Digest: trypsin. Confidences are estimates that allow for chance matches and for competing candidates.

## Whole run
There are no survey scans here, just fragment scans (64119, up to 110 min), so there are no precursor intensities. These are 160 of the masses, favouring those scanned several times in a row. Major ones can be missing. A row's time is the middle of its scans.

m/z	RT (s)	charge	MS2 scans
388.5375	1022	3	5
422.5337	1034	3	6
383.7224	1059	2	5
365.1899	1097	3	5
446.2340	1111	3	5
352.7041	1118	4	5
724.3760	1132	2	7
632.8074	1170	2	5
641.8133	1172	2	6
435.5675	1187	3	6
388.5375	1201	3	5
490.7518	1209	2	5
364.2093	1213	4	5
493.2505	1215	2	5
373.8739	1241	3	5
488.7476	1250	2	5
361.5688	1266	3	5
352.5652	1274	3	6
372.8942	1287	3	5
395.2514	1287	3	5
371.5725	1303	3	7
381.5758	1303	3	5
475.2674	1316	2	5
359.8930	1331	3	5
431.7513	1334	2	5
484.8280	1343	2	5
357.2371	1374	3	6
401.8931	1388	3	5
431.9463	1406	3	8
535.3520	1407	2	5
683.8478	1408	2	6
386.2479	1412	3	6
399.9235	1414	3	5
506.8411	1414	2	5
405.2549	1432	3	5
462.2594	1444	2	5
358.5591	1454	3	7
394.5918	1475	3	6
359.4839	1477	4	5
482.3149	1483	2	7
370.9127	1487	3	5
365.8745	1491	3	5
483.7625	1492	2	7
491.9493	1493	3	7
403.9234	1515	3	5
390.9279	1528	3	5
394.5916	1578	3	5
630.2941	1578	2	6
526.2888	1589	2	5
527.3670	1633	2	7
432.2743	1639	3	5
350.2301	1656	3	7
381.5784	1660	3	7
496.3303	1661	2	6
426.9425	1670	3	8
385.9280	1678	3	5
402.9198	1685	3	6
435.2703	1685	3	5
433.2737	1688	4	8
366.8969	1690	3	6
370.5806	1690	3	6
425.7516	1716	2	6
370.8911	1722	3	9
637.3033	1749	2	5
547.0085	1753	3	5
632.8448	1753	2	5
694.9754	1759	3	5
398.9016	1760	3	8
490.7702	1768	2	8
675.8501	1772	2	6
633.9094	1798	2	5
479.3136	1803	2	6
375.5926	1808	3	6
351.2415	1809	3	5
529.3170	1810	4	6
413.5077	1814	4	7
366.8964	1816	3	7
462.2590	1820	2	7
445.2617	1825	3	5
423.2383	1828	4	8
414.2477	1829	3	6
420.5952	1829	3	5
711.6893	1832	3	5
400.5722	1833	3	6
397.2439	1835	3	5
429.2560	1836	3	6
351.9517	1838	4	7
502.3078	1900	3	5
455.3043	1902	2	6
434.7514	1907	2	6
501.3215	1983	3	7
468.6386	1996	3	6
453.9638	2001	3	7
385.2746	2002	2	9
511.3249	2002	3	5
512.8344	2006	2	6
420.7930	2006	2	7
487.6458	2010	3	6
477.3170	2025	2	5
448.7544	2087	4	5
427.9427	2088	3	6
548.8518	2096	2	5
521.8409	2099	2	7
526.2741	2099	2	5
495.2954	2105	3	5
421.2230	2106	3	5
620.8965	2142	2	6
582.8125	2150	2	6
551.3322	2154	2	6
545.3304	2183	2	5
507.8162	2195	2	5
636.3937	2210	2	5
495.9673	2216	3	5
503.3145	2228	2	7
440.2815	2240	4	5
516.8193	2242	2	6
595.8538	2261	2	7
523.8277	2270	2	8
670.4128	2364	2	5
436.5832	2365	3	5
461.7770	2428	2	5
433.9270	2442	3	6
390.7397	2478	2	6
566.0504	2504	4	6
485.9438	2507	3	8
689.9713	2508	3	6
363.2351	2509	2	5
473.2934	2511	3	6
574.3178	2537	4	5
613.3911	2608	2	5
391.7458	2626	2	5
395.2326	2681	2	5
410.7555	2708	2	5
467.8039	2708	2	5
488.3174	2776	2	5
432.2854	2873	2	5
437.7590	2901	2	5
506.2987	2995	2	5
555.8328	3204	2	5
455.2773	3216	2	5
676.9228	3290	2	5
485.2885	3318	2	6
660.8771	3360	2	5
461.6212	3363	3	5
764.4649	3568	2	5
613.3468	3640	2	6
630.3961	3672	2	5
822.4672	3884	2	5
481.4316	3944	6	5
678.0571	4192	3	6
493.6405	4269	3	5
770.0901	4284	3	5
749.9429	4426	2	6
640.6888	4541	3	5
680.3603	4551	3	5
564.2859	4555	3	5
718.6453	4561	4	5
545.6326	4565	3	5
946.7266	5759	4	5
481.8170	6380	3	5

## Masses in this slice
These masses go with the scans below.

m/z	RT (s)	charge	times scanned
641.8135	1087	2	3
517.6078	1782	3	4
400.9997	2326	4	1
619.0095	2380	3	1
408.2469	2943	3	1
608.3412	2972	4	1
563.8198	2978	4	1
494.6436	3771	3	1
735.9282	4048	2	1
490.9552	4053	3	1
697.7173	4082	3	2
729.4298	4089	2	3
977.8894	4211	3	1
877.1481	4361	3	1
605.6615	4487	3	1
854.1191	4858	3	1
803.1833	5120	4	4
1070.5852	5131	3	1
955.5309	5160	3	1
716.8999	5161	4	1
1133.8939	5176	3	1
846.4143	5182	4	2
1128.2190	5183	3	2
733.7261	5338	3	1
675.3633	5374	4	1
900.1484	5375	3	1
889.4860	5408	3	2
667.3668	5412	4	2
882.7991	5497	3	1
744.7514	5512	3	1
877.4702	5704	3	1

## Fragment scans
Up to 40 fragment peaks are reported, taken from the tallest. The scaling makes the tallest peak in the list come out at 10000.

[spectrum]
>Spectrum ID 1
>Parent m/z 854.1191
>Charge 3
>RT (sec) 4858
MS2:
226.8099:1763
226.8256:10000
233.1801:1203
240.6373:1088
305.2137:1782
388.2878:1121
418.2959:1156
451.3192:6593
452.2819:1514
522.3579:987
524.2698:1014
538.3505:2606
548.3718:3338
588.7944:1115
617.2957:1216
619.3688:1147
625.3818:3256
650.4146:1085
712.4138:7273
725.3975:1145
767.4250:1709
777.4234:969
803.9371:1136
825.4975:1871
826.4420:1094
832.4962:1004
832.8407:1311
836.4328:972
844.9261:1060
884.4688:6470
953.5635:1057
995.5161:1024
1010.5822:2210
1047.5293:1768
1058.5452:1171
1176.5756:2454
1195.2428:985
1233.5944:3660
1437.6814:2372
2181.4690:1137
Likeliest peptide: [+304.2071]-SITYDYEGFGIGGAISSSK[+304.2071] (almost certain, 99%)
Peak identities:
451.3192  y1
538.3505  y2
625.3818  y3
712.4138  y4
825.4975  y5
953.5635  y7
1010.5822  y8
884.4688  b5
1047.5293  b6
1176.5756  b7
1233.5944  b8
1437.6814  b10
305.2137  cleaved tag

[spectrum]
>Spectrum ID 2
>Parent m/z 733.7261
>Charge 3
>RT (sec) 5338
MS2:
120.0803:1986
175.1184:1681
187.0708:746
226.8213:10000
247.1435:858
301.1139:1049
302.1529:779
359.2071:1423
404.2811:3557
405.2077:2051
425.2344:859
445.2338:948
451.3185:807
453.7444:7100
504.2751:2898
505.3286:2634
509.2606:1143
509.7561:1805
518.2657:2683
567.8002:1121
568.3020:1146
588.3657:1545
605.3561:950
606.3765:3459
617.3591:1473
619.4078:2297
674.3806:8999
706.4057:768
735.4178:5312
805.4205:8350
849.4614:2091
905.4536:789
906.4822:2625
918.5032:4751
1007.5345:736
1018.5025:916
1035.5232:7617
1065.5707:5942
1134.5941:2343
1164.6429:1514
Likeliest peptide: [+304.2071]-VTTENGEVFLMGLVTER (almost certain, 99%)
Peak identities:
175.1184  y1
405.2077  y3
504.2751  y4
617.3591  y5
674.3806  y6
805.4205  y7
918.5032  y8
1065.5707  y9
1164.6429  y10
404.2811  b1
505.3286  b2
606.3765  b3
735.4178  b4
849.4614  b5
906.4822  b6
1035.5232  b7
1134.5941  b8
588.3657  b3-H2O
1018.5025  b7-NH3
1007.5345  a7
187.0708  int. GE
247.1435  int. VF
301.1139  int. ENG
302.1529  int. LMG
120.0803  imm. F

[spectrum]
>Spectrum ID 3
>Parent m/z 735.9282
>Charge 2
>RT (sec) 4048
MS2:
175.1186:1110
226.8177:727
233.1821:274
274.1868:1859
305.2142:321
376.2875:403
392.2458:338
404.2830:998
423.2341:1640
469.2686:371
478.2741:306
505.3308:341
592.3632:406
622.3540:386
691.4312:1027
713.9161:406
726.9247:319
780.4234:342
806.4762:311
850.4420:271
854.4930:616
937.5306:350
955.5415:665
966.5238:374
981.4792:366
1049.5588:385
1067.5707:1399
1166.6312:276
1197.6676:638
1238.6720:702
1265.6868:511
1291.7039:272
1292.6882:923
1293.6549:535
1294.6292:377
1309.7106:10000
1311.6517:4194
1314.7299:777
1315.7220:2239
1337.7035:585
Likeliest peptide: [+304.2071]-VTSVYTLEVR (almost certain, 99%)
Peak identities:
175.1186  y1
274.1868  y2
780.4234  y6
966.5238  y8
1067.5707  y9
404.2830  b1
505.3308  b2
592.3632  b3
691.4312  b4
854.4930  b5
955.5415  b6
1197.6676  b8
1049.5588  y9-H2O
937.5306  b6-H2O
376.2875  a1
726.9247  precursor-H2O²⁺
305.2142  cleaved tag
Likely also present: [+304.2071]-SVMLAAGDTFR, 2+, precursor 736.40. Ions: y3 423.2341, b3 622.3540, b5 806.4762, y8 850.4420, y9 981.4792

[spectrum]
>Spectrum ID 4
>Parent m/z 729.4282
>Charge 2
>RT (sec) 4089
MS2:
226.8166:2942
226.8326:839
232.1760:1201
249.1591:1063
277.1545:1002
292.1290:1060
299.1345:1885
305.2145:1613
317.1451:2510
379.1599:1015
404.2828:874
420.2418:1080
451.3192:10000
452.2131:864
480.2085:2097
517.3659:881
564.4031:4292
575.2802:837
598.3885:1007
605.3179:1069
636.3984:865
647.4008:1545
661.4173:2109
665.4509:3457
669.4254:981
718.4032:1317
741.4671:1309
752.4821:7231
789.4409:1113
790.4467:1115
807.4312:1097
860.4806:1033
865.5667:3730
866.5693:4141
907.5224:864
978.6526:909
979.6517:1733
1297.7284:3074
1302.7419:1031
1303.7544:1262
Likeliest peptide: TSQYLLSTLK[+304.2071] (almost certain, 99%)
Peak identities:
451.3192  y1
564.4031  y2
665.4509  y3
752.4821  y4
865.5667  y5
978.6526  y6
317.1451  b3
480.2085  b4
299.1345  b3-H2O
575.2802  b5-H2O
452.2131  a4
249.1591  int. YL-CO
277.1545  int. YL
292.1290  int. QY
379.1599  int. SQY
305.2145  cleaved tag
866.5693  y5 iso1

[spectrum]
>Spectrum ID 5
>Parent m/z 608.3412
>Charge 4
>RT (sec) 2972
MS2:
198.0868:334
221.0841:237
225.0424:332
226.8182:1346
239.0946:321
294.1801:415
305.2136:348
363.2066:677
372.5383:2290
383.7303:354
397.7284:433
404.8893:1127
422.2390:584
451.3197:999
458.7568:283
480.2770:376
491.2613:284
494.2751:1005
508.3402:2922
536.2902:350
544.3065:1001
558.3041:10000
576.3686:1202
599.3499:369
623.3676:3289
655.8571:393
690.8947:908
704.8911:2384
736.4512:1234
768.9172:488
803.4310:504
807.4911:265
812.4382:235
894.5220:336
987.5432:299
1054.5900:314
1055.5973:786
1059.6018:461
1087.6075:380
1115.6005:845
Likeliest peptide: [+304.2071]-RFNHGAQPPVQSALDGK[+304.2071] (almost certain, 99%)
Peak identities:
451.3197  y1
508.3402  y2
623.3676  y3
736.4512  y4
807.4911  y5
894.5220  y6
458.7568  b5²⁺
987.5432  b6
494.2751  b6²⁺
1115.6005  b7
558.3041  b7²⁺
372.5383  b7³⁺
404.8893  b8³⁺
704.8911  b10²⁺
768.9172  b11²⁺
812.4382  b12²⁺
803.4310  b12-H2O²⁺
1087.6075  a7
294.1801  int. PPV
422.2390  int. QPPV
305.2136  cleaved tag

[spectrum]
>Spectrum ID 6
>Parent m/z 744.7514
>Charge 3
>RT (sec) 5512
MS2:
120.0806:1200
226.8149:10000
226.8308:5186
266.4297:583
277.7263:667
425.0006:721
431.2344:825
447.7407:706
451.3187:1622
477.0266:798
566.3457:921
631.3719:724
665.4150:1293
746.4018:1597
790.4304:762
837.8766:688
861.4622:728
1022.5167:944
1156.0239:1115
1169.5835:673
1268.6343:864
Likeliest peptide: [+304.2071]-GTPADFEFVVSLVDK[+304.2071] (almost certain, 99%)
Peak identities:
451.3187  y1
566.3457  y2
665.4150  y3
631.3719  b4
746.4018  b5
1022.5167  b7
1169.5835  b8
1268.6343  b9
120.0806  imm. F

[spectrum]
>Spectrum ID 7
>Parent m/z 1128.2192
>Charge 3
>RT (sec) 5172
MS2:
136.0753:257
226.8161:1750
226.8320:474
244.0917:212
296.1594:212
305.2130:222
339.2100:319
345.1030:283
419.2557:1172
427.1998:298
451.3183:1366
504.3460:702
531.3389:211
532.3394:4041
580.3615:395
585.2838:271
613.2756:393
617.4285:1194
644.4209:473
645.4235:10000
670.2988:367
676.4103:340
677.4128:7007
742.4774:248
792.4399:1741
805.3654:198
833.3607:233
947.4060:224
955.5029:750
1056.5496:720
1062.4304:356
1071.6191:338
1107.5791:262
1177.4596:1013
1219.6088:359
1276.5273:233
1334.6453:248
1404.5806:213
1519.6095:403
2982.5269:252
Likeliest peptide: [+304.2071]-NLIPPTMWGYNDDVQDYTYDPEK[+304.2071] (almost certain, 99%)
Peak identities:
451.3183  y1
580.3615  y2
677.4128  y3
339.2100  y3²⁺
792.4399  y4
955.5029  y5
1056.5496  y6
1219.6088  y7
1334.6453  y8
419.2557  b1
532.3394  b2
645.4235  b3
742.4774  b4
1071.6191  b7
504.3460  a2
617.4285  a3
244.0917  int. QD
296.1594  int. PPT
345.1030  int. NDD
427.1998  int. PPTM
613.2756  int. PPTMW
670.2988  int. PPTMWG
136.0753  imm. Y
305.2130  cleaved tag

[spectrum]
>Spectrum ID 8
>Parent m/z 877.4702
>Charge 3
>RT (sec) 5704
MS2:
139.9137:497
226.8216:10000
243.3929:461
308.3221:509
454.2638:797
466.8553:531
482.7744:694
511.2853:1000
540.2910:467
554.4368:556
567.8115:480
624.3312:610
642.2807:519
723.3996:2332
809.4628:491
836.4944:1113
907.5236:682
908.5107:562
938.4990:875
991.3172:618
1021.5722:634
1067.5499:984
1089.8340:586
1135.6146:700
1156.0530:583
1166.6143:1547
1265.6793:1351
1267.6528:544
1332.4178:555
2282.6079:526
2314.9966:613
Likeliest peptide: [+304.2071]-DGFVIAGGGGMVVVEELEHALAR (almost certain, 99%)
Peak identities:
809.4628  y7
938.4990  y8
1067.5499  y9
1166.6143  y10
1265.6793  y11
624.3312  b3
723.3996  b4
836.4944  b5
907.5236  b6
1021.5722  b8
1135.6146  b10

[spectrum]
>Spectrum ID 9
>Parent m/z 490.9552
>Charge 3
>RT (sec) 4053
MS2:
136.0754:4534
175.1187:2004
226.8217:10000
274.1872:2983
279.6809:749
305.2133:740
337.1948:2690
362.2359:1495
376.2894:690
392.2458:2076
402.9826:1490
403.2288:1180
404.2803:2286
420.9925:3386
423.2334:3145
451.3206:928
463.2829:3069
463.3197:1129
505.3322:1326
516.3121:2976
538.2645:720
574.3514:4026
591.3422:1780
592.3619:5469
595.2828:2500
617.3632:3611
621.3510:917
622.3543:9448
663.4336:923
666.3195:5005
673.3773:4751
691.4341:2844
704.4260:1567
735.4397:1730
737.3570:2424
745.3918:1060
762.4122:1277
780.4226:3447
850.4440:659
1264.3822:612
The same neutral mass as scan 3, in a different charge state and at about the same time. Shared peaks include that scan's b1, b2, b3, b4, y1, y2 and y6.
Likeliest peptide: [+304.2071]-VTSVYTLEVR (almost certain, 99%)
Peak identities:
175.1187  y1
274.1872  y2
403.2288  y3
516.3121  y4
617.3632  y5
780.4226  y6
404.2803  b1
505.3322  b2
592.3619  b3
691.4341  b4
762.4122  y6-H2O
574.3514  b3-H2O
376.2894  a1
663.4336  a4
136.0754  imm. Y
305.2133  cleaved tag
Likely also present: [+304.2071]-SVMLAAGDTFR, 3+, precursor 491.27. Ions: y3 423.2334, y4 538.2645, y5 595.2828, b3 622.3543, y6 666.3195, b4 735.4397, y7 737.3570, y8 850.4440

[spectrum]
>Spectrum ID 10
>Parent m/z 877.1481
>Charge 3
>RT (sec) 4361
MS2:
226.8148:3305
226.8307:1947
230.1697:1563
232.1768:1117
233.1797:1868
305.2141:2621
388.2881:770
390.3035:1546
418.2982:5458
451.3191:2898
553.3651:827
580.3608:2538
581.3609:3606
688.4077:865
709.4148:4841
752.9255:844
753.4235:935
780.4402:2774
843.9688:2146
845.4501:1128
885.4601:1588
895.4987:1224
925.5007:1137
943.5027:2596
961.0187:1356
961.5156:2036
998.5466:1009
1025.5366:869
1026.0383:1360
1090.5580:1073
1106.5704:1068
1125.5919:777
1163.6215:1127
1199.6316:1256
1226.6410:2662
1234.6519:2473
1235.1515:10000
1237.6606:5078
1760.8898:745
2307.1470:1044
Likeliest peptide: [+304.2071]-LYQWTEEK[+304.2071]YAEEK[+304.2071] (almost certain, 99%)
Peak identities:
451.3191  y1
580.3608  y2
780.4402  y4
943.5027  y5
688.4077  y6²⁺
752.9255  y7²⁺
1106.5704  y12²⁺
418.2982  b1
581.3609  b2
709.4148  b3
895.4987  b4
1125.5919  b6
843.9688  b8²⁺
925.5007  b9²⁺
961.0187  b10²⁺
1025.5366  b11²⁺
390.3035  a1
553.3651  a2
305.2141  cleaved tag
753.4235  y7²⁺ iso1
961.5156  b10²⁺ iso1
1026.0383  b11²⁺ iso1

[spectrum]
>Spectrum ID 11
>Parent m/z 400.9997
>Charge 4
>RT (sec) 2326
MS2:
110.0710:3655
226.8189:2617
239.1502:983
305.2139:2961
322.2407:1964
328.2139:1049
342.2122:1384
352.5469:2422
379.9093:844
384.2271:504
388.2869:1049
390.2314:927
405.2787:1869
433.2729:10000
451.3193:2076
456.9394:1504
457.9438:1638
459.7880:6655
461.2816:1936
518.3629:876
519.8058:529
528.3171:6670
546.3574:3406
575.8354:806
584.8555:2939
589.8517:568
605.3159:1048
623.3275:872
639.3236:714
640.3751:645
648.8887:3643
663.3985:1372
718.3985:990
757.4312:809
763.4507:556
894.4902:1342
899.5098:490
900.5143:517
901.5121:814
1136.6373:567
Likeliest peptide: [+304.2071]-QIHVRPDK[+304.2071] (almost certain, 99%)
Peak identities:
451.3193  y1
663.3985  y3
459.7880  y5²⁺
528.3171  y6²⁺
352.5469  y6³⁺
584.8555  y7²⁺
433.2729  b1
546.3574  b2
342.2122  b3²⁺
575.8354  b7²⁺
384.2271  b7³⁺
519.8058  y6-NH3²⁺
461.2816  b5-NH3²⁺
405.2787  a1
518.3629  a2
110.0710  imm. H
305.2139  cleaved tag

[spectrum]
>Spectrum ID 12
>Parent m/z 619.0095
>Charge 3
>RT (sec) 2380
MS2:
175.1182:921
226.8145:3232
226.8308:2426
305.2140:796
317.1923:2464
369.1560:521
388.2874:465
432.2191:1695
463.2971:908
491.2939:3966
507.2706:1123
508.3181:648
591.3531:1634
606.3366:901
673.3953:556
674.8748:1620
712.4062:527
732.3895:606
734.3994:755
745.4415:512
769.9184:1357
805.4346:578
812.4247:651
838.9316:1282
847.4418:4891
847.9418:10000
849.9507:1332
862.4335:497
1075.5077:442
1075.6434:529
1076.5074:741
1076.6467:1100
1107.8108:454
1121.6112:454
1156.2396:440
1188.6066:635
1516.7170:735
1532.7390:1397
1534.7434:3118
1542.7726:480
Likeliest peptide: [+304.2071]-SDVQAAK[+304.2071]DDAAR (almost certain, 99%)
Peak identities:
175.1182  y1
317.1923  y3
432.2191  y4
1121.6112  y8
674.8748  y10²⁺
732.3895  y11²⁺
507.2706  b2
606.3366  b3
734.3994  b4
805.4346  b5
712.4062  b8²⁺
769.9184  b9²⁺
305.2140  cleaved tag

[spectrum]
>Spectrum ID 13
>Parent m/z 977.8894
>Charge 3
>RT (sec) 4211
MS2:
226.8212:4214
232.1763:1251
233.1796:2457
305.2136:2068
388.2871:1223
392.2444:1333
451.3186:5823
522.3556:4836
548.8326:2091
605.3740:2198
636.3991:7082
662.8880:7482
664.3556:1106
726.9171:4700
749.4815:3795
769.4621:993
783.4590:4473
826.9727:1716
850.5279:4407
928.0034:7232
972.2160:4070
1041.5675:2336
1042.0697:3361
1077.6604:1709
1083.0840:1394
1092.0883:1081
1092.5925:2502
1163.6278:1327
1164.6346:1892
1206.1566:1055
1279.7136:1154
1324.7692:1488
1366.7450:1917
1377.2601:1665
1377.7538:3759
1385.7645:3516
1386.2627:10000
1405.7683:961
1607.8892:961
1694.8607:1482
Likeliest peptide: [+304.2071]-SSNAK[+304.2071]IDQLSSDVQTLNAK[+304.2071] (almost certain, 99%)
Peak identities:
451.3186  y1
522.3556  y2
636.3991  y3
749.4815  y4
850.5279  y5
1077.6604  y7
1279.7136  y9
1366.7450  y10
1607.8892  y12
392.2444  b1
664.3556  b4
548.8326  b5²⁺
605.3740  b6²⁺
1324.7692  b7
662.8880  b7²⁺
726.9171  b8²⁺
783.4590  b9²⁺
826.9727  b10²⁺
928.0034  b12²⁺
1041.5675  b14²⁺
1092.0883  b15²⁺
1083.0840  b15-H2O²⁺
972.2160  precursor-NH3³⁺
305.2136  cleaved tag
1042.0697  b14²⁺ iso1
1092.5925  b15²⁺ iso1

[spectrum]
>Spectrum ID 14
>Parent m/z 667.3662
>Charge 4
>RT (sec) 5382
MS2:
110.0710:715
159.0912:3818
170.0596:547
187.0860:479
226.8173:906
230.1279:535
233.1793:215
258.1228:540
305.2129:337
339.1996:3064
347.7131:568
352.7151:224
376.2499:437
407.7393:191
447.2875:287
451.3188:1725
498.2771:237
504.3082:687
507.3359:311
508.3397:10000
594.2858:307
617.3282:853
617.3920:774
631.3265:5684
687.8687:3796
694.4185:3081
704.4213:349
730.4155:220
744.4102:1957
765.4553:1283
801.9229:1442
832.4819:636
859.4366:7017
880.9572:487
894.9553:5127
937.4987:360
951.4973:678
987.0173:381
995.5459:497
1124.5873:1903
Likeliest peptide: [+304.2071]-AAGLSQYEHLIDDAIAWGK[+304.2071] (almost certain, 99%)
Peak identities:
451.3188  y1
508.3397  y2
694.4185  y3
347.7131  y3²⁺
765.4553  y4
376.2499  b1
447.2875  b2
504.3082  b3
617.3920  b4
704.4213  b5
832.4819  b6
995.5459  b7
1124.5873  b8
631.3265  b9²⁺
687.8687  b10²⁺
744.4102  b11²⁺
801.9229  b12²⁺
859.4366  b13²⁺
894.9553  b14²⁺
951.4973  b15²⁺
987.0173  b16²⁺
339.1996  y3-NH3²⁺
230.1279  int. AW-CO
258.1228  int. AW
110.0710  imm. H
159.0912  imm. W
305.2129  cleaved tag

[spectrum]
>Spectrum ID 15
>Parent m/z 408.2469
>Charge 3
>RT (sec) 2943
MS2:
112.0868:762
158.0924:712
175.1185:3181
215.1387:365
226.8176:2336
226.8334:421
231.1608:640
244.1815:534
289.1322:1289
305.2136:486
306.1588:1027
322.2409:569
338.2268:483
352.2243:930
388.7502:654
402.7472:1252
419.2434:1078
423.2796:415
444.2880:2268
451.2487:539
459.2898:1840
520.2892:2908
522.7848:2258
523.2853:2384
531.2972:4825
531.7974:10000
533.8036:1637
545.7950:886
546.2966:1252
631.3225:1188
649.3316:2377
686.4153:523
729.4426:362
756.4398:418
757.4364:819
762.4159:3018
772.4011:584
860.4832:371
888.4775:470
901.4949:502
Likeliest peptide: [+304.2071]-RIETLMR (almost certain, 99%)
Peak identities:
175.1185  y1
306.1588  y2
419.2434  y3
520.2892  y4
649.3316  y5
762.4159  y6
231.1608  b1²⁺
352.2243  b3²⁺
402.7472  b4²⁺
459.2898  b5²⁺
158.0924  y1-NH3
289.1322  y2-NH3
631.3225  y5-H2O
686.4153  b3-NH3
112.0868  imm. R-NH3
305.2136  cleaved tag

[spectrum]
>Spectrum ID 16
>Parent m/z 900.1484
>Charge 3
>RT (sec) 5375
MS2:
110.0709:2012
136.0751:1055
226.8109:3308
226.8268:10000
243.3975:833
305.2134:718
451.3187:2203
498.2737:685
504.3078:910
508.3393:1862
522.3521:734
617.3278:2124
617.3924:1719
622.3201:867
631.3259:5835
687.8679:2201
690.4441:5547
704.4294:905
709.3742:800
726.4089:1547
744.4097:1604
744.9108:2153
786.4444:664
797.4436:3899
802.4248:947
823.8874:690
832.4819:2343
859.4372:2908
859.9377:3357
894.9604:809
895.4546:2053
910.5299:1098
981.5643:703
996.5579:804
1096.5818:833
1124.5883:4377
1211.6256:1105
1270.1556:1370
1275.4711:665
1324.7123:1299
Against scan 14, the neutral mass is about 31.99 Da heavier. Recurring here: that scan's b8, b9²⁺, b10²⁺, b11²⁺, b13²⁺, b14²⁺, y1 and y2. Shifted by that mass: that scan's y3 to 726.4089, y4 to 797.4436.
Likeliest peptide: [+304.2071]-AAGLSQYEHLIDDAIAW[+31.9898]GK[+304.2071] (highly likely, 90%)
Peak identities:
451.3187  y1
508.3393  y2
726.4089  y3
797.4436  y4
910.5299  y5
981.5643  y6
1211.6256  y8
1324.7123  y9
504.3078  b3
617.3924  b4
704.4294  b5
832.4819  b6
1124.5883  b8
631.3259  b9²⁺
687.8679  b10²⁺
744.4097  b11²⁺
859.4372  b13²⁺
894.9604  b14²⁺
622.3201  b9-H2O²⁺
110.0709  imm. H
136.0751  imm. Y
305.2134  cleaved tag
744.9108  b11²⁺ iso1
859.9377  b13²⁺ iso1

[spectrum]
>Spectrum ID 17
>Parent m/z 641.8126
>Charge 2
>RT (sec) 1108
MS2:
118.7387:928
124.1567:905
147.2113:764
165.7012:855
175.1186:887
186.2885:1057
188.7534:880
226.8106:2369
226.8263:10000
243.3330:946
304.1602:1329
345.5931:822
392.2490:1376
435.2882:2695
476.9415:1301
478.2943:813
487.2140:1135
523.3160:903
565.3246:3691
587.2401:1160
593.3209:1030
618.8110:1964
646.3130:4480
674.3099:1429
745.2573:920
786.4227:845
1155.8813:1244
Likeliest peptide: not identified

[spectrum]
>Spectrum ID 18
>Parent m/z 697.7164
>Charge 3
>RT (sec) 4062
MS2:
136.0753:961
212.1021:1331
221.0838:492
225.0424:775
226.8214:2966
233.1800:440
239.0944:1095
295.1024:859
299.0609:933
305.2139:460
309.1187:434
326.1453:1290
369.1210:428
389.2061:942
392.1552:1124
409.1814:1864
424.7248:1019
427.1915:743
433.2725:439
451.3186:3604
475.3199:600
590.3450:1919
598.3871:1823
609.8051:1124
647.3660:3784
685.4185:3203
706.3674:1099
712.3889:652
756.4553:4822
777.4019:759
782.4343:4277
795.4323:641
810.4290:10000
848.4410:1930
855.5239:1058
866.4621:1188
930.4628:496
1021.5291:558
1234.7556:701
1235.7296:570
Likeliest peptide: [+304.2071]-GIDGYPNNTVASFK[+304.2071] (almost certain, 99%)
Peak identities:
451.3186  y1
598.3871  y2
685.4185  y3
756.4553  y4
855.5239  y5
475.3199  b2
590.3450  b3
647.3660  b4
810.4290  b5
1021.5291  b7
782.4343  a5
212.1021  int. PN
326.1453  int. PNN
427.1915  int. PNNT
136.0753  imm. Y
305.2139  cleaved tag
Likely also present: [+304.2071]-QGTDAAMALAM[+15.9949]GHVMLR, 3+, precursor 698.36. Ions: b4 706.3674, y6 712.3889, b5 777.4019, b6 848.4410, y8 930.4628

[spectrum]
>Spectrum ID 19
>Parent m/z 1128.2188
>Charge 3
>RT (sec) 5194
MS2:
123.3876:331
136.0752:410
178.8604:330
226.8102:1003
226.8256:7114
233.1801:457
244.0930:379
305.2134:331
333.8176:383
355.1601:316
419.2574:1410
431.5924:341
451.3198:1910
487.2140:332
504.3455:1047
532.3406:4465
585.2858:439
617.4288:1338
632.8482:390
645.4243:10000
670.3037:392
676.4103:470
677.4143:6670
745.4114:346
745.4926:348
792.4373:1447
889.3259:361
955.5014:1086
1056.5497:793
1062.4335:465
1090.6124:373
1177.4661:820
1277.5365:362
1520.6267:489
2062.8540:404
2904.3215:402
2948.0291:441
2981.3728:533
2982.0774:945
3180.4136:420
Same precursor as scan 7 and at about the same time. Shared peaks include scan 7's b1, b2, b3, y1, y3, y4, y5 and y6.
Likeliest peptide: [+304.2071]-NLIPPTMWGYNDDVQDYTYDPEK[+304.2071] (highly likely, 90%)
Peak identities:
451.3198  y1
677.4143  y3
792.4373  y4
955.5014  y5
1056.5497  y6
419.2574  b1
532.3406  b2
645.4243  b3
504.3455  a2
617.4288  a3
244.0930  int. QD
670.3037  int. PPTMWG
136.0752  imm. Y
305.2134  cleaved tag

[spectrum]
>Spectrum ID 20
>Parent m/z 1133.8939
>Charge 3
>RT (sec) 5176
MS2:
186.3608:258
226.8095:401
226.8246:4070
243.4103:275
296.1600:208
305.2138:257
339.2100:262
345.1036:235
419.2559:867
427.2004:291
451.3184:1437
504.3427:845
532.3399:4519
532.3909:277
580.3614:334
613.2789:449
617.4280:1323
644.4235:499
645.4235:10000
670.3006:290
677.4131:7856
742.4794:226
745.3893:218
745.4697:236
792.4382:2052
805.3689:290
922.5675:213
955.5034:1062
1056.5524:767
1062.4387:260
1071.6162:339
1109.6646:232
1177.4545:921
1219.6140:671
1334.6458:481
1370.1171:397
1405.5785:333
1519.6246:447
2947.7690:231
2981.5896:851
Likeliest peptide: [+304.2071]-NLIPPTMW[+15.9949]GYNDDVQDYTYDPEK[+304.2071] at M+1 (more likely than not, 80%) or [+304.2071]-NLIPPTM[+15.9949]WGYNDDVQDYTYDPEK[+304.2071] at M+1 (less likely, 5%)
Same sequence; the site is what is uncertain.
Peak identities, taking the likeliest candidate:
451.3184  y1
580.3614  y2
677.4131  y3
339.2100  y3²⁺
792.4382  y4
955.5034  y5
1056.5524  y6
1219.6140  y7
1334.6458  y8
419.2559  b1
532.3399  b2
645.4235  b3
742.4794  b4
1071.6162  b7
922.5675  b6-H2O
504.3427  a2
617.4280  a3
296.1600  int. PPT
345.1036  int. NDD
427.2004  int. PPTM
305.2138  cleaved tag

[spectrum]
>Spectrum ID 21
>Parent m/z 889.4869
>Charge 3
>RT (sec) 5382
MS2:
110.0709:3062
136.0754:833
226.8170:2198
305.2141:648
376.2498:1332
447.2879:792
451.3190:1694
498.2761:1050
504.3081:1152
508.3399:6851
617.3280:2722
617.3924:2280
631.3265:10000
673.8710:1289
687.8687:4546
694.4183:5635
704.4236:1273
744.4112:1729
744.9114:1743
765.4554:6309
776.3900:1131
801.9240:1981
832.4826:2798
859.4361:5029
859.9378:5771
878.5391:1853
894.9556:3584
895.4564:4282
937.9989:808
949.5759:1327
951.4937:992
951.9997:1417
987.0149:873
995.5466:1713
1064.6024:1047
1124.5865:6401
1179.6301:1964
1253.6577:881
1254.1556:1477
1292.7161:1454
The same neutral mass as scan 14, in a different charge state and at about the same time. Recurring here: scan 14's b13²⁺, b14²⁺, b15²⁺, b16²⁺, y1, y2, y3 and y4.
Likeliest peptide: [+304.2071]-AAGLSQYEHLIDDAIAWGK[+304.2071] (almost certain, 99%)
Peak identities:
451.3190  y1
508.3399  y2
694.4183  y3
765.4554  y4
878.5391  y5
949.5759  y6
1064.6024  y7
1179.6301  y8
1292.7161  y9
376.2498  b1
447.2879  b2
504.3081  b3
617.3924  b4
704.4236  b5
832.4826  b6
995.5466  b7
1124.5865  b8
631.3265  b9²⁺
687.8687  b10²⁺
744.4112  b11²⁺
801.9240  b12²⁺
859.4361  b13²⁺
894.9556  b14²⁺
951.4937  b15²⁺
987.0149  b16²⁺
110.0709  imm. H
136.0754  imm. Y
305.2141  cleaved tag
744.9114  b11²⁺ iso1
859.9378  b13²⁺ iso1
895.4564  b14²⁺ iso1
951.9997  b15²⁺ iso1

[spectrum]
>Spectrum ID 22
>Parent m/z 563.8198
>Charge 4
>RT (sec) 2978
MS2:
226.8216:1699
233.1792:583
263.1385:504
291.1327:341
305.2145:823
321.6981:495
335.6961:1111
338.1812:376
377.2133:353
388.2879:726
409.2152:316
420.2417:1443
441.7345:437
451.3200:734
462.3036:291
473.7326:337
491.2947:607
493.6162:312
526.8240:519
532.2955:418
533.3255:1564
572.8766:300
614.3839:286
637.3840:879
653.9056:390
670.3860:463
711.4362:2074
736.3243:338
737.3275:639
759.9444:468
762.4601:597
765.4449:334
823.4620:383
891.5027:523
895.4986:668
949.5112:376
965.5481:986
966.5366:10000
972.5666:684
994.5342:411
Likeliest peptide: [+304.2071]-DLHM[+15.9949]EYK[+304.2071]PYK[+304.2071] (almost certain, 99%)
Peak identities:
451.3200  y1
614.3839  y2
711.4362  y3
653.9056  y5²⁺
420.2417  b1
533.3255  b2
670.3860  b3
335.6961  b3²⁺
409.2152  b4²⁺
473.7326  b5²⁺
305.2145  cleaved tag

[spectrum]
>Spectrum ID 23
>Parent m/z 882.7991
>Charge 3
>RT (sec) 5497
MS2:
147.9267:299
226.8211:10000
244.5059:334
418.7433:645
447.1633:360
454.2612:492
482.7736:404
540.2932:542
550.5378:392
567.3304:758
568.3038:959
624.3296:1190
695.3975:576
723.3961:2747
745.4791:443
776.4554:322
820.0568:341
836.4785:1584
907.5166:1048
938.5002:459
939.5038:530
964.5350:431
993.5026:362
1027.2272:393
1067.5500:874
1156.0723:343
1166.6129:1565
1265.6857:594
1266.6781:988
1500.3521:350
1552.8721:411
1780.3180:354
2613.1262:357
Compared with scan 8, this peptide measures about 15.99 Da heavier. The peaks in common include scan 8's b3, b4, b5, b6, y8, y9, y10 and y11.
Likeliest peptide: [+304.2071]-DGFVIAGGGGM[+15.9949]VVVEELEHALAR (highly likely, 90%)
Peak identities:
567.3304  y5
938.5002  y8
1067.5500  y9
1166.6129  y10
1265.6857  y11
624.3296  b3
723.3961  b4
836.4785  b5
907.5166  b6
964.5350  b7
695.3975  a4
939.5038  y8 iso1

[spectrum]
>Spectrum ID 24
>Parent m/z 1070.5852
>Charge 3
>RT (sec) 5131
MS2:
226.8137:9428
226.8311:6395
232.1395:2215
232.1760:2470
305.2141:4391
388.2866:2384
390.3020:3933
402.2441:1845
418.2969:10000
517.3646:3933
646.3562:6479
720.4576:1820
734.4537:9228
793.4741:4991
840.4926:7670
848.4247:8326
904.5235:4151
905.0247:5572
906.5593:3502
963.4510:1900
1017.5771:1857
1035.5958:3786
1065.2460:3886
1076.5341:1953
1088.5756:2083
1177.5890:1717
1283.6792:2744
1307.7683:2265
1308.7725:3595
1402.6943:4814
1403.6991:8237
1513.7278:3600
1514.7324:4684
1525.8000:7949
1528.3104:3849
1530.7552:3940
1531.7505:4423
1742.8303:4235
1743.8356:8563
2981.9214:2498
Likeliest peptide: [+304.2071]-IVEFIEK[+304.2071]PDQPQTLDSDIMAVGR (more likely than not, 65%) or [+304.2071]-IVEFIEK[+304.2071]PDQPQTLDSDLMAVGR (less likely, 35%)
These differ only by I and L, which have the same mass.
Peak identities, taking the likeliest candidate:
232.1395  y2
402.2441  y4
848.4247  y8
963.4510  y9
1076.5341  y10
1177.5890  y11
1402.6943  y13
1530.7552  y14
1742.8303  y16
418.2969  b1
517.3646  b2
793.4741  b4
906.5593  b5
1035.5958  b6
734.4537  b7²⁺
840.4926  b9²⁺
904.5235  b10²⁺
1513.7278  y14-NH3
390.3020  a1
305.2141  cleaved tag
905.0247  b10²⁺ iso1
1514.7324  y14-NH3 iso1
1531.7505  y14 iso1
1743.8356  y16 iso1

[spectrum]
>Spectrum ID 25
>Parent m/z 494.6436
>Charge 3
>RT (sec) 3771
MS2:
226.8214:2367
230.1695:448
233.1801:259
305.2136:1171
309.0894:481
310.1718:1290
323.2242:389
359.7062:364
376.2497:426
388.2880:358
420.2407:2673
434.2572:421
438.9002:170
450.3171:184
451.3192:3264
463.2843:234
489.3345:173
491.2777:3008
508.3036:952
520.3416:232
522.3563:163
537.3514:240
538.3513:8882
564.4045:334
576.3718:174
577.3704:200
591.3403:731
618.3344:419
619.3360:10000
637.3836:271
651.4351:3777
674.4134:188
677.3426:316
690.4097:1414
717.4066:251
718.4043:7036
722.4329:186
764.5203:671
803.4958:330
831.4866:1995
Likeliest peptide: [+304.2071]-N[+0.9840]AQVLISK[+304.2071] (almost certain, 99%)
Peak identities:
451.3192  y1
538.3513  y2
651.4351  y3
764.5203  y4
420.2407  b1
491.2777  b2
619.3360  b3
718.4043  b4
831.4866  b5
520.3416  y2-H2O
463.2843  a2
591.3403  a3
690.4097  a4
803.4958  a5
305.2136  cleaved tag

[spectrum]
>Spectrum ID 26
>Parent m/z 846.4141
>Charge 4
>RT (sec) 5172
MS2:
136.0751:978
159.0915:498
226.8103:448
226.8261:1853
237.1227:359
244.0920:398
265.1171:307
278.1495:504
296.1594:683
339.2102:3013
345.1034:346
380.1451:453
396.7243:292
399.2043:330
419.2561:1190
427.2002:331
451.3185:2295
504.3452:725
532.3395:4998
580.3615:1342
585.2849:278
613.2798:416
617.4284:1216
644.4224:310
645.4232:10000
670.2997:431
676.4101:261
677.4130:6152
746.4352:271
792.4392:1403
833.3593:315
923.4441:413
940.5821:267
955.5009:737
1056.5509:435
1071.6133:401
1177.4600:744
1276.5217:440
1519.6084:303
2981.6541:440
The same neutral mass as scan 19, at another charge and at about the same time. The peaks in common include scan 19's b1, b2, b3, y1, y3, y4, y5 and y6.
Likeliest peptide: [+304.2071]-NLIPPTMWGYNDDVQDYTYDPEK[+304.2071] (almost certain, 99%)
Peak identities:
451.3185  y1
580.3615  y2
677.4130  y3
339.2102  y3²⁺
792.4392  y4
396.7243  y4²⁺
955.5009  y5
1056.5509  y6
419.2561  b1
532.3395  b2
645.4232  b3
940.5821  b6
1071.6133  b7
504.3452  a2
617.4284  a3
237.1227  int. YT-CO
244.0920  int. QD
265.1171  int. YT
278.1495  int. PPT-H2O
296.1594  int. PPT
345.1034  int. NDD
380.1451  int. DYT
427.2002  int. PPTM
613.2798  int. PPTMW
670.2997  int. PPTMWG
136.0751  imm. Y
159.0915  imm. W

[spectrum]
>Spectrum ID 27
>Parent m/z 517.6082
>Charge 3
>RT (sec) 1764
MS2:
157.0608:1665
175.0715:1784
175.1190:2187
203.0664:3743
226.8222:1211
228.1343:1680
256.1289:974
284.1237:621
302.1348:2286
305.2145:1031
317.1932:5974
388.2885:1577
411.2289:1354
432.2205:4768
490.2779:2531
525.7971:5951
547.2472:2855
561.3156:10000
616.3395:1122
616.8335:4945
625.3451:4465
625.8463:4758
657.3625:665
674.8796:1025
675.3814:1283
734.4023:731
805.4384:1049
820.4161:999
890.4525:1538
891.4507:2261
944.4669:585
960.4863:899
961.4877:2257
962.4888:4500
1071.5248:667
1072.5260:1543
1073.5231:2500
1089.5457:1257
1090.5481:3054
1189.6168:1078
Compared with scan 12, this peptide measures about 304.20 Da lighter. The peaks in common include scan 12's y1, y3, y4 and y10²⁺. Moved by the same mass: scan 12's b2 to 203.0664, b3 to 302.1348.
Likeliest peptide: SDVQAAK[+304.2071]DDAAR (almost certain, 99%)
Peak identities:
175.1190  y1
317.1932  y3
432.2205  y4
547.2472  y5
490.2779  y6²⁺
525.7971  y7²⁺
561.3156  y8²⁺
625.3451  y9²⁺
674.8796  y10²⁺
203.0664  b2
302.1348  b3
616.3395  y9-H2O²⁺
616.8335  y9-NH3²⁺
284.1237  b3-H2O
175.0715  a2
228.1343  int. VQ
734.4023  int. AK[+304.2071]DD
305.2145  cleaved tag
625.8463  y9²⁺ iso1
675.3814  y10²⁺ iso1

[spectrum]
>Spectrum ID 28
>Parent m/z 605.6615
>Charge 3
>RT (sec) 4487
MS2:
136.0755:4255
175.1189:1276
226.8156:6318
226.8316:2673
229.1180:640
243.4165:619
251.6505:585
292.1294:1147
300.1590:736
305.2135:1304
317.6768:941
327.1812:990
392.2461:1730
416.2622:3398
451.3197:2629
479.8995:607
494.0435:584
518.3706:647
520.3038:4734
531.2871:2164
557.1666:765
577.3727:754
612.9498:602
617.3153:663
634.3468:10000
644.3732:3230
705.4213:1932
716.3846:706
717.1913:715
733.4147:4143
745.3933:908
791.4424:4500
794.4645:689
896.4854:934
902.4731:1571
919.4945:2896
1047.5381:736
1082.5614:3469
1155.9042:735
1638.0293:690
Likeliest peptide: [+304.2071]-SQNVYQFIDLQR (almost certain, 99%)
Peak identities:
175.1189  y1
416.2622  y3
531.2871  y4
644.3732  y5
791.4424  y6
919.4945  y7
1082.5614  y8
392.2461  b1
520.3038  b2
634.3468  b3
733.4147  b4
896.4854  b5
902.4731  y7-NH3
617.3153  b3-NH3
716.3846  b4-NH3
705.4213  a4
229.1180  int. ID
292.1294  int. YQ
136.0755  imm. Y
305.2135  cleaved tag

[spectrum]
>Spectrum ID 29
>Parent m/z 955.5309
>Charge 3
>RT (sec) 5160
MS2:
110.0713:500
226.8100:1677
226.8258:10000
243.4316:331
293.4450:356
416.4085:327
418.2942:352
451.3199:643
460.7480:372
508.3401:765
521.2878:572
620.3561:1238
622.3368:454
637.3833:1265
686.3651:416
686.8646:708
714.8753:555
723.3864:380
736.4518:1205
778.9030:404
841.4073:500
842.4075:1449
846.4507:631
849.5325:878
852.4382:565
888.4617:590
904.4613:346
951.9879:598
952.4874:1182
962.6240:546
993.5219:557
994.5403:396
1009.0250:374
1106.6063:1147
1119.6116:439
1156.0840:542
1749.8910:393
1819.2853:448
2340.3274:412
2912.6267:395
Likeliest peptide: [+304.2071]-SEVPEFLHQGQFAQLLVEGK[+304.2071] (almost certain, 99%)
Peak identities:
451.3199  y1
508.3401  y2
637.3833  y3
736.4518  y4
849.5325  y5
962.6240  y6
521.2878  b2
620.3561  b3
846.4507  b5
993.5219  b6
1106.6063  b7
622.3368  b8²⁺
686.3651  b9²⁺
714.8753  b10²⁺
778.9030  b11²⁺
852.4382  b12²⁺
951.9879  b14²⁺
110.0713  imm. H
952.4874  b14²⁺ iso1

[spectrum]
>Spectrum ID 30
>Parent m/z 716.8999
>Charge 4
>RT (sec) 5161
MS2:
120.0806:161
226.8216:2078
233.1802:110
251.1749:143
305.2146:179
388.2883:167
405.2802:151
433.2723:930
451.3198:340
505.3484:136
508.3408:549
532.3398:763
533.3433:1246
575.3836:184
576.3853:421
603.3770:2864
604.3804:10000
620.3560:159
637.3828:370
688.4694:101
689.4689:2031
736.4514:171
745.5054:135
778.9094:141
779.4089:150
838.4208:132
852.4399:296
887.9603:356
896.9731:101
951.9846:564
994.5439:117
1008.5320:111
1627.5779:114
Same neutral mass as scan 29, in a different charge state and at about the same time. Recurring here: that scan's b3, b11²⁺, b12²⁺, b14²⁺, y1, y2, y3 and y4.
Likeliest peptide: [+304.2071]-SEVPEFLHQGQFAQLLVEGK[+304.2071] (highly likely, 90%)
Peak identities:
451.3198  y1
508.3408  y2
637.3828  y3
736.4514  y4
620.3560  b3
778.9094  b11²⁺
852.4399  b12²⁺
887.9603  b13²⁺
951.9846  b14²⁺
1008.5320  b15²⁺
120.0806  imm. F
305.2146  cleaved tag
779.4089  b11²⁺ iso1

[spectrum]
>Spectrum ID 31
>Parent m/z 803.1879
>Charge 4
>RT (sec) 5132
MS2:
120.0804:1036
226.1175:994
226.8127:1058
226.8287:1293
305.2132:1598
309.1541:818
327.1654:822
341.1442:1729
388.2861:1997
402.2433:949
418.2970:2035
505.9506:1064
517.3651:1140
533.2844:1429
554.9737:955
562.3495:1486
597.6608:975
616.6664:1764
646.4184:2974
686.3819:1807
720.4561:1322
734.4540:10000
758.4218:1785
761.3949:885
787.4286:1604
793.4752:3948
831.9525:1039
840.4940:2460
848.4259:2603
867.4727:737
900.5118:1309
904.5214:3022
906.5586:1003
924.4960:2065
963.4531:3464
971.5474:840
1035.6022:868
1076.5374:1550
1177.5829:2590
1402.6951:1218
Likeliest peptide: [+304.2071]-IVEFIEK[+304.2071]PDQPQTLDSDIMAVGR (more likely than not, 65%) or [+304.2071]-IVEFIEK[+304.2071]PDQPQTLDSDLMAVGR (less likely, 35%)
These differ only by I and L, which have the same mass.
Peak identities, taking the likeliest candidate:
402.2433  y4
533.2844  y5
761.3949  y7
848.4259  y8
963.4531  y9
1076.5374  y10
1177.5829  y11
1402.6951  y13
418.2970  b1
517.3651  b2
793.4752  b4
906.5586  b5
1035.6022  b6
734.4540  b7²⁺
840.4940  b9²⁺
904.5214  b10²⁺
226.1175  int. QP
309.1541  int. PQT-H2O
327.1654  int. PQT
341.1442  int. PDQ
562.3495  int. EK[+304.2071]
120.0804  imm. F
305.2132  cleaved tag

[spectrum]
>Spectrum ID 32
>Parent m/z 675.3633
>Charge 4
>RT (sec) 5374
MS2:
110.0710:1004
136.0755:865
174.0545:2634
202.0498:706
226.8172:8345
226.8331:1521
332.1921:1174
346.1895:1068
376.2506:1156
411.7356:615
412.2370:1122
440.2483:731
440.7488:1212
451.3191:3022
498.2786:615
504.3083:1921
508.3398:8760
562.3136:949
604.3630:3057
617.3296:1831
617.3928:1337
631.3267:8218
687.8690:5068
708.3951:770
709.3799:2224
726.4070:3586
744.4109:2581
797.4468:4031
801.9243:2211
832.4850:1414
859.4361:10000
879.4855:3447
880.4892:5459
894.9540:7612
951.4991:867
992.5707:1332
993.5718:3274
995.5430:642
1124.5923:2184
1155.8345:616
Same neutral mass as scan 16, at another charge and at about the same time. The peaks in common include that scan's b10²⁺, b11²⁺, b13²⁺, b14²⁺, y1, y2, y3 and y4.
Likeliest peptide: [+304.2071]-AAGLSQYEHLIDDAIAW[+31.9898]GK[+304.2071] (highly likely, 90%)
Peak identities:
451.3191  y1
508.3398  y2
726.4070  y3
797.4468  y4
376.2506  b1
504.3083  b3
617.3928  b4
832.4850  b6
995.5430  b7
1124.5923  b8
631.3267  b9²⁺
687.8690  b10²⁺
744.4109  b11²⁺
801.9243  b12²⁺
859.4361  b13²⁺
894.9540  b14²⁺
951.4991  b15²⁺
708.3951  y3-H2O
709.3799  y3-NH3
110.0710  imm. H
136.0755  imm. Y

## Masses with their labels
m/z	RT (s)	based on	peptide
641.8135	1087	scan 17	unassigned
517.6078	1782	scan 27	SDVQAAK[+304.2071]DDAAR
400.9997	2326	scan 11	[+304.2071]-QIHVRPDK[+304.2071]
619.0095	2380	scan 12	[+304.2071]-SDVQAAK[+304.2071]DDAAR
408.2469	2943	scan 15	[+304.2071]-RIETLMR
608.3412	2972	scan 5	[+304.2071]-RFNHGAQPPVQSALDGK[+304.2071]
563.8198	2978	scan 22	[+304.2071]-DLHM[+15.9949]EYK[+304.2071]PYK[+304.2071]
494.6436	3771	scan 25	[+304.2071]-N[+0.9840]AQVLISK[+304.2071]
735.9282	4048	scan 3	[+304.2071]-VTSVYTLEVR
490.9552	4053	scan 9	[+304.2071]-VTSVYTLEVR
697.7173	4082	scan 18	[+304.2071]-GIDGYPNNTVASFK[+304.2071]
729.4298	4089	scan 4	TSQYLLSTLK[+304.2071]
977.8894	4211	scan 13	[+304.2071]-SSNAK[+304.2071]IDQLSSDVQTLNAK[+304.2071]
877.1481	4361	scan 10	[+304.2071]-LYQWTEEK[+304.2071]YAEEK[+304.2071]
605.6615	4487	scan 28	[+304.2071]-SQNVYQFIDLQR
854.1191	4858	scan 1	[+304.2071]-SITYDYEGFGIGGAISSSK[+304.2071]
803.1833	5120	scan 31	[+304.2071]-IVEFIEK[+304.2071]PDQPQTLDSDIMAVGR (I or L uncertain)
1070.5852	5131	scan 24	[+304.2071]-IVEFIEK[+304.2071]PDQPQTLDSDIMAVGR (I or L uncertain)
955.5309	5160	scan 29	[+304.2071]-SEVPEFLHQGQFAQLLVEGK[+304.2071]
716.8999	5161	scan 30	[+304.2071]-SEVPEFLHQGQFAQLLVEGK[+304.2071]
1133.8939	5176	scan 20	[+304.2071]-NLIPPTMW[+15.9949]GYNDDVQDYTYDPEK[+304.2071] at M+1 (site uncertain)
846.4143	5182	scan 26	[+304.2071]-NLIPPTMWGYNDDVQDYTYDPEK[+304.2071]
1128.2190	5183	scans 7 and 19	[+304.2071]-NLIPPTMWGYNDDVQDYTYDPEK[+304.2071]
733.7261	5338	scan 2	[+304.2071]-VTTENGEVFLMGLVTER
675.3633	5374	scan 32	[+304.2071]-AAGLSQYEHLIDDAIAW[+31.9898]GK[+304.2071]
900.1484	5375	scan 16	[+304.2071]-AAGLSQYEHLIDDAIAW[+31.9898]GK[+304.2071]
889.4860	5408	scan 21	[+304.2071]-AAGLSQYEHLIDDAIAWGK[+304.2071]
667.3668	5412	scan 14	[+304.2071]-AAGLSQYEHLIDDAIAWGK[+304.2071]
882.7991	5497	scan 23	[+304.2071]-DGFVIAGGGGM[+15.9949]VVVEELEHALAR
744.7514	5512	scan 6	[+304.2071]-GTPADFEFVVSLVDK[+304.2071]
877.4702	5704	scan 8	[+304.2071]-DGFVIAGGGGMVVVEELEHALAR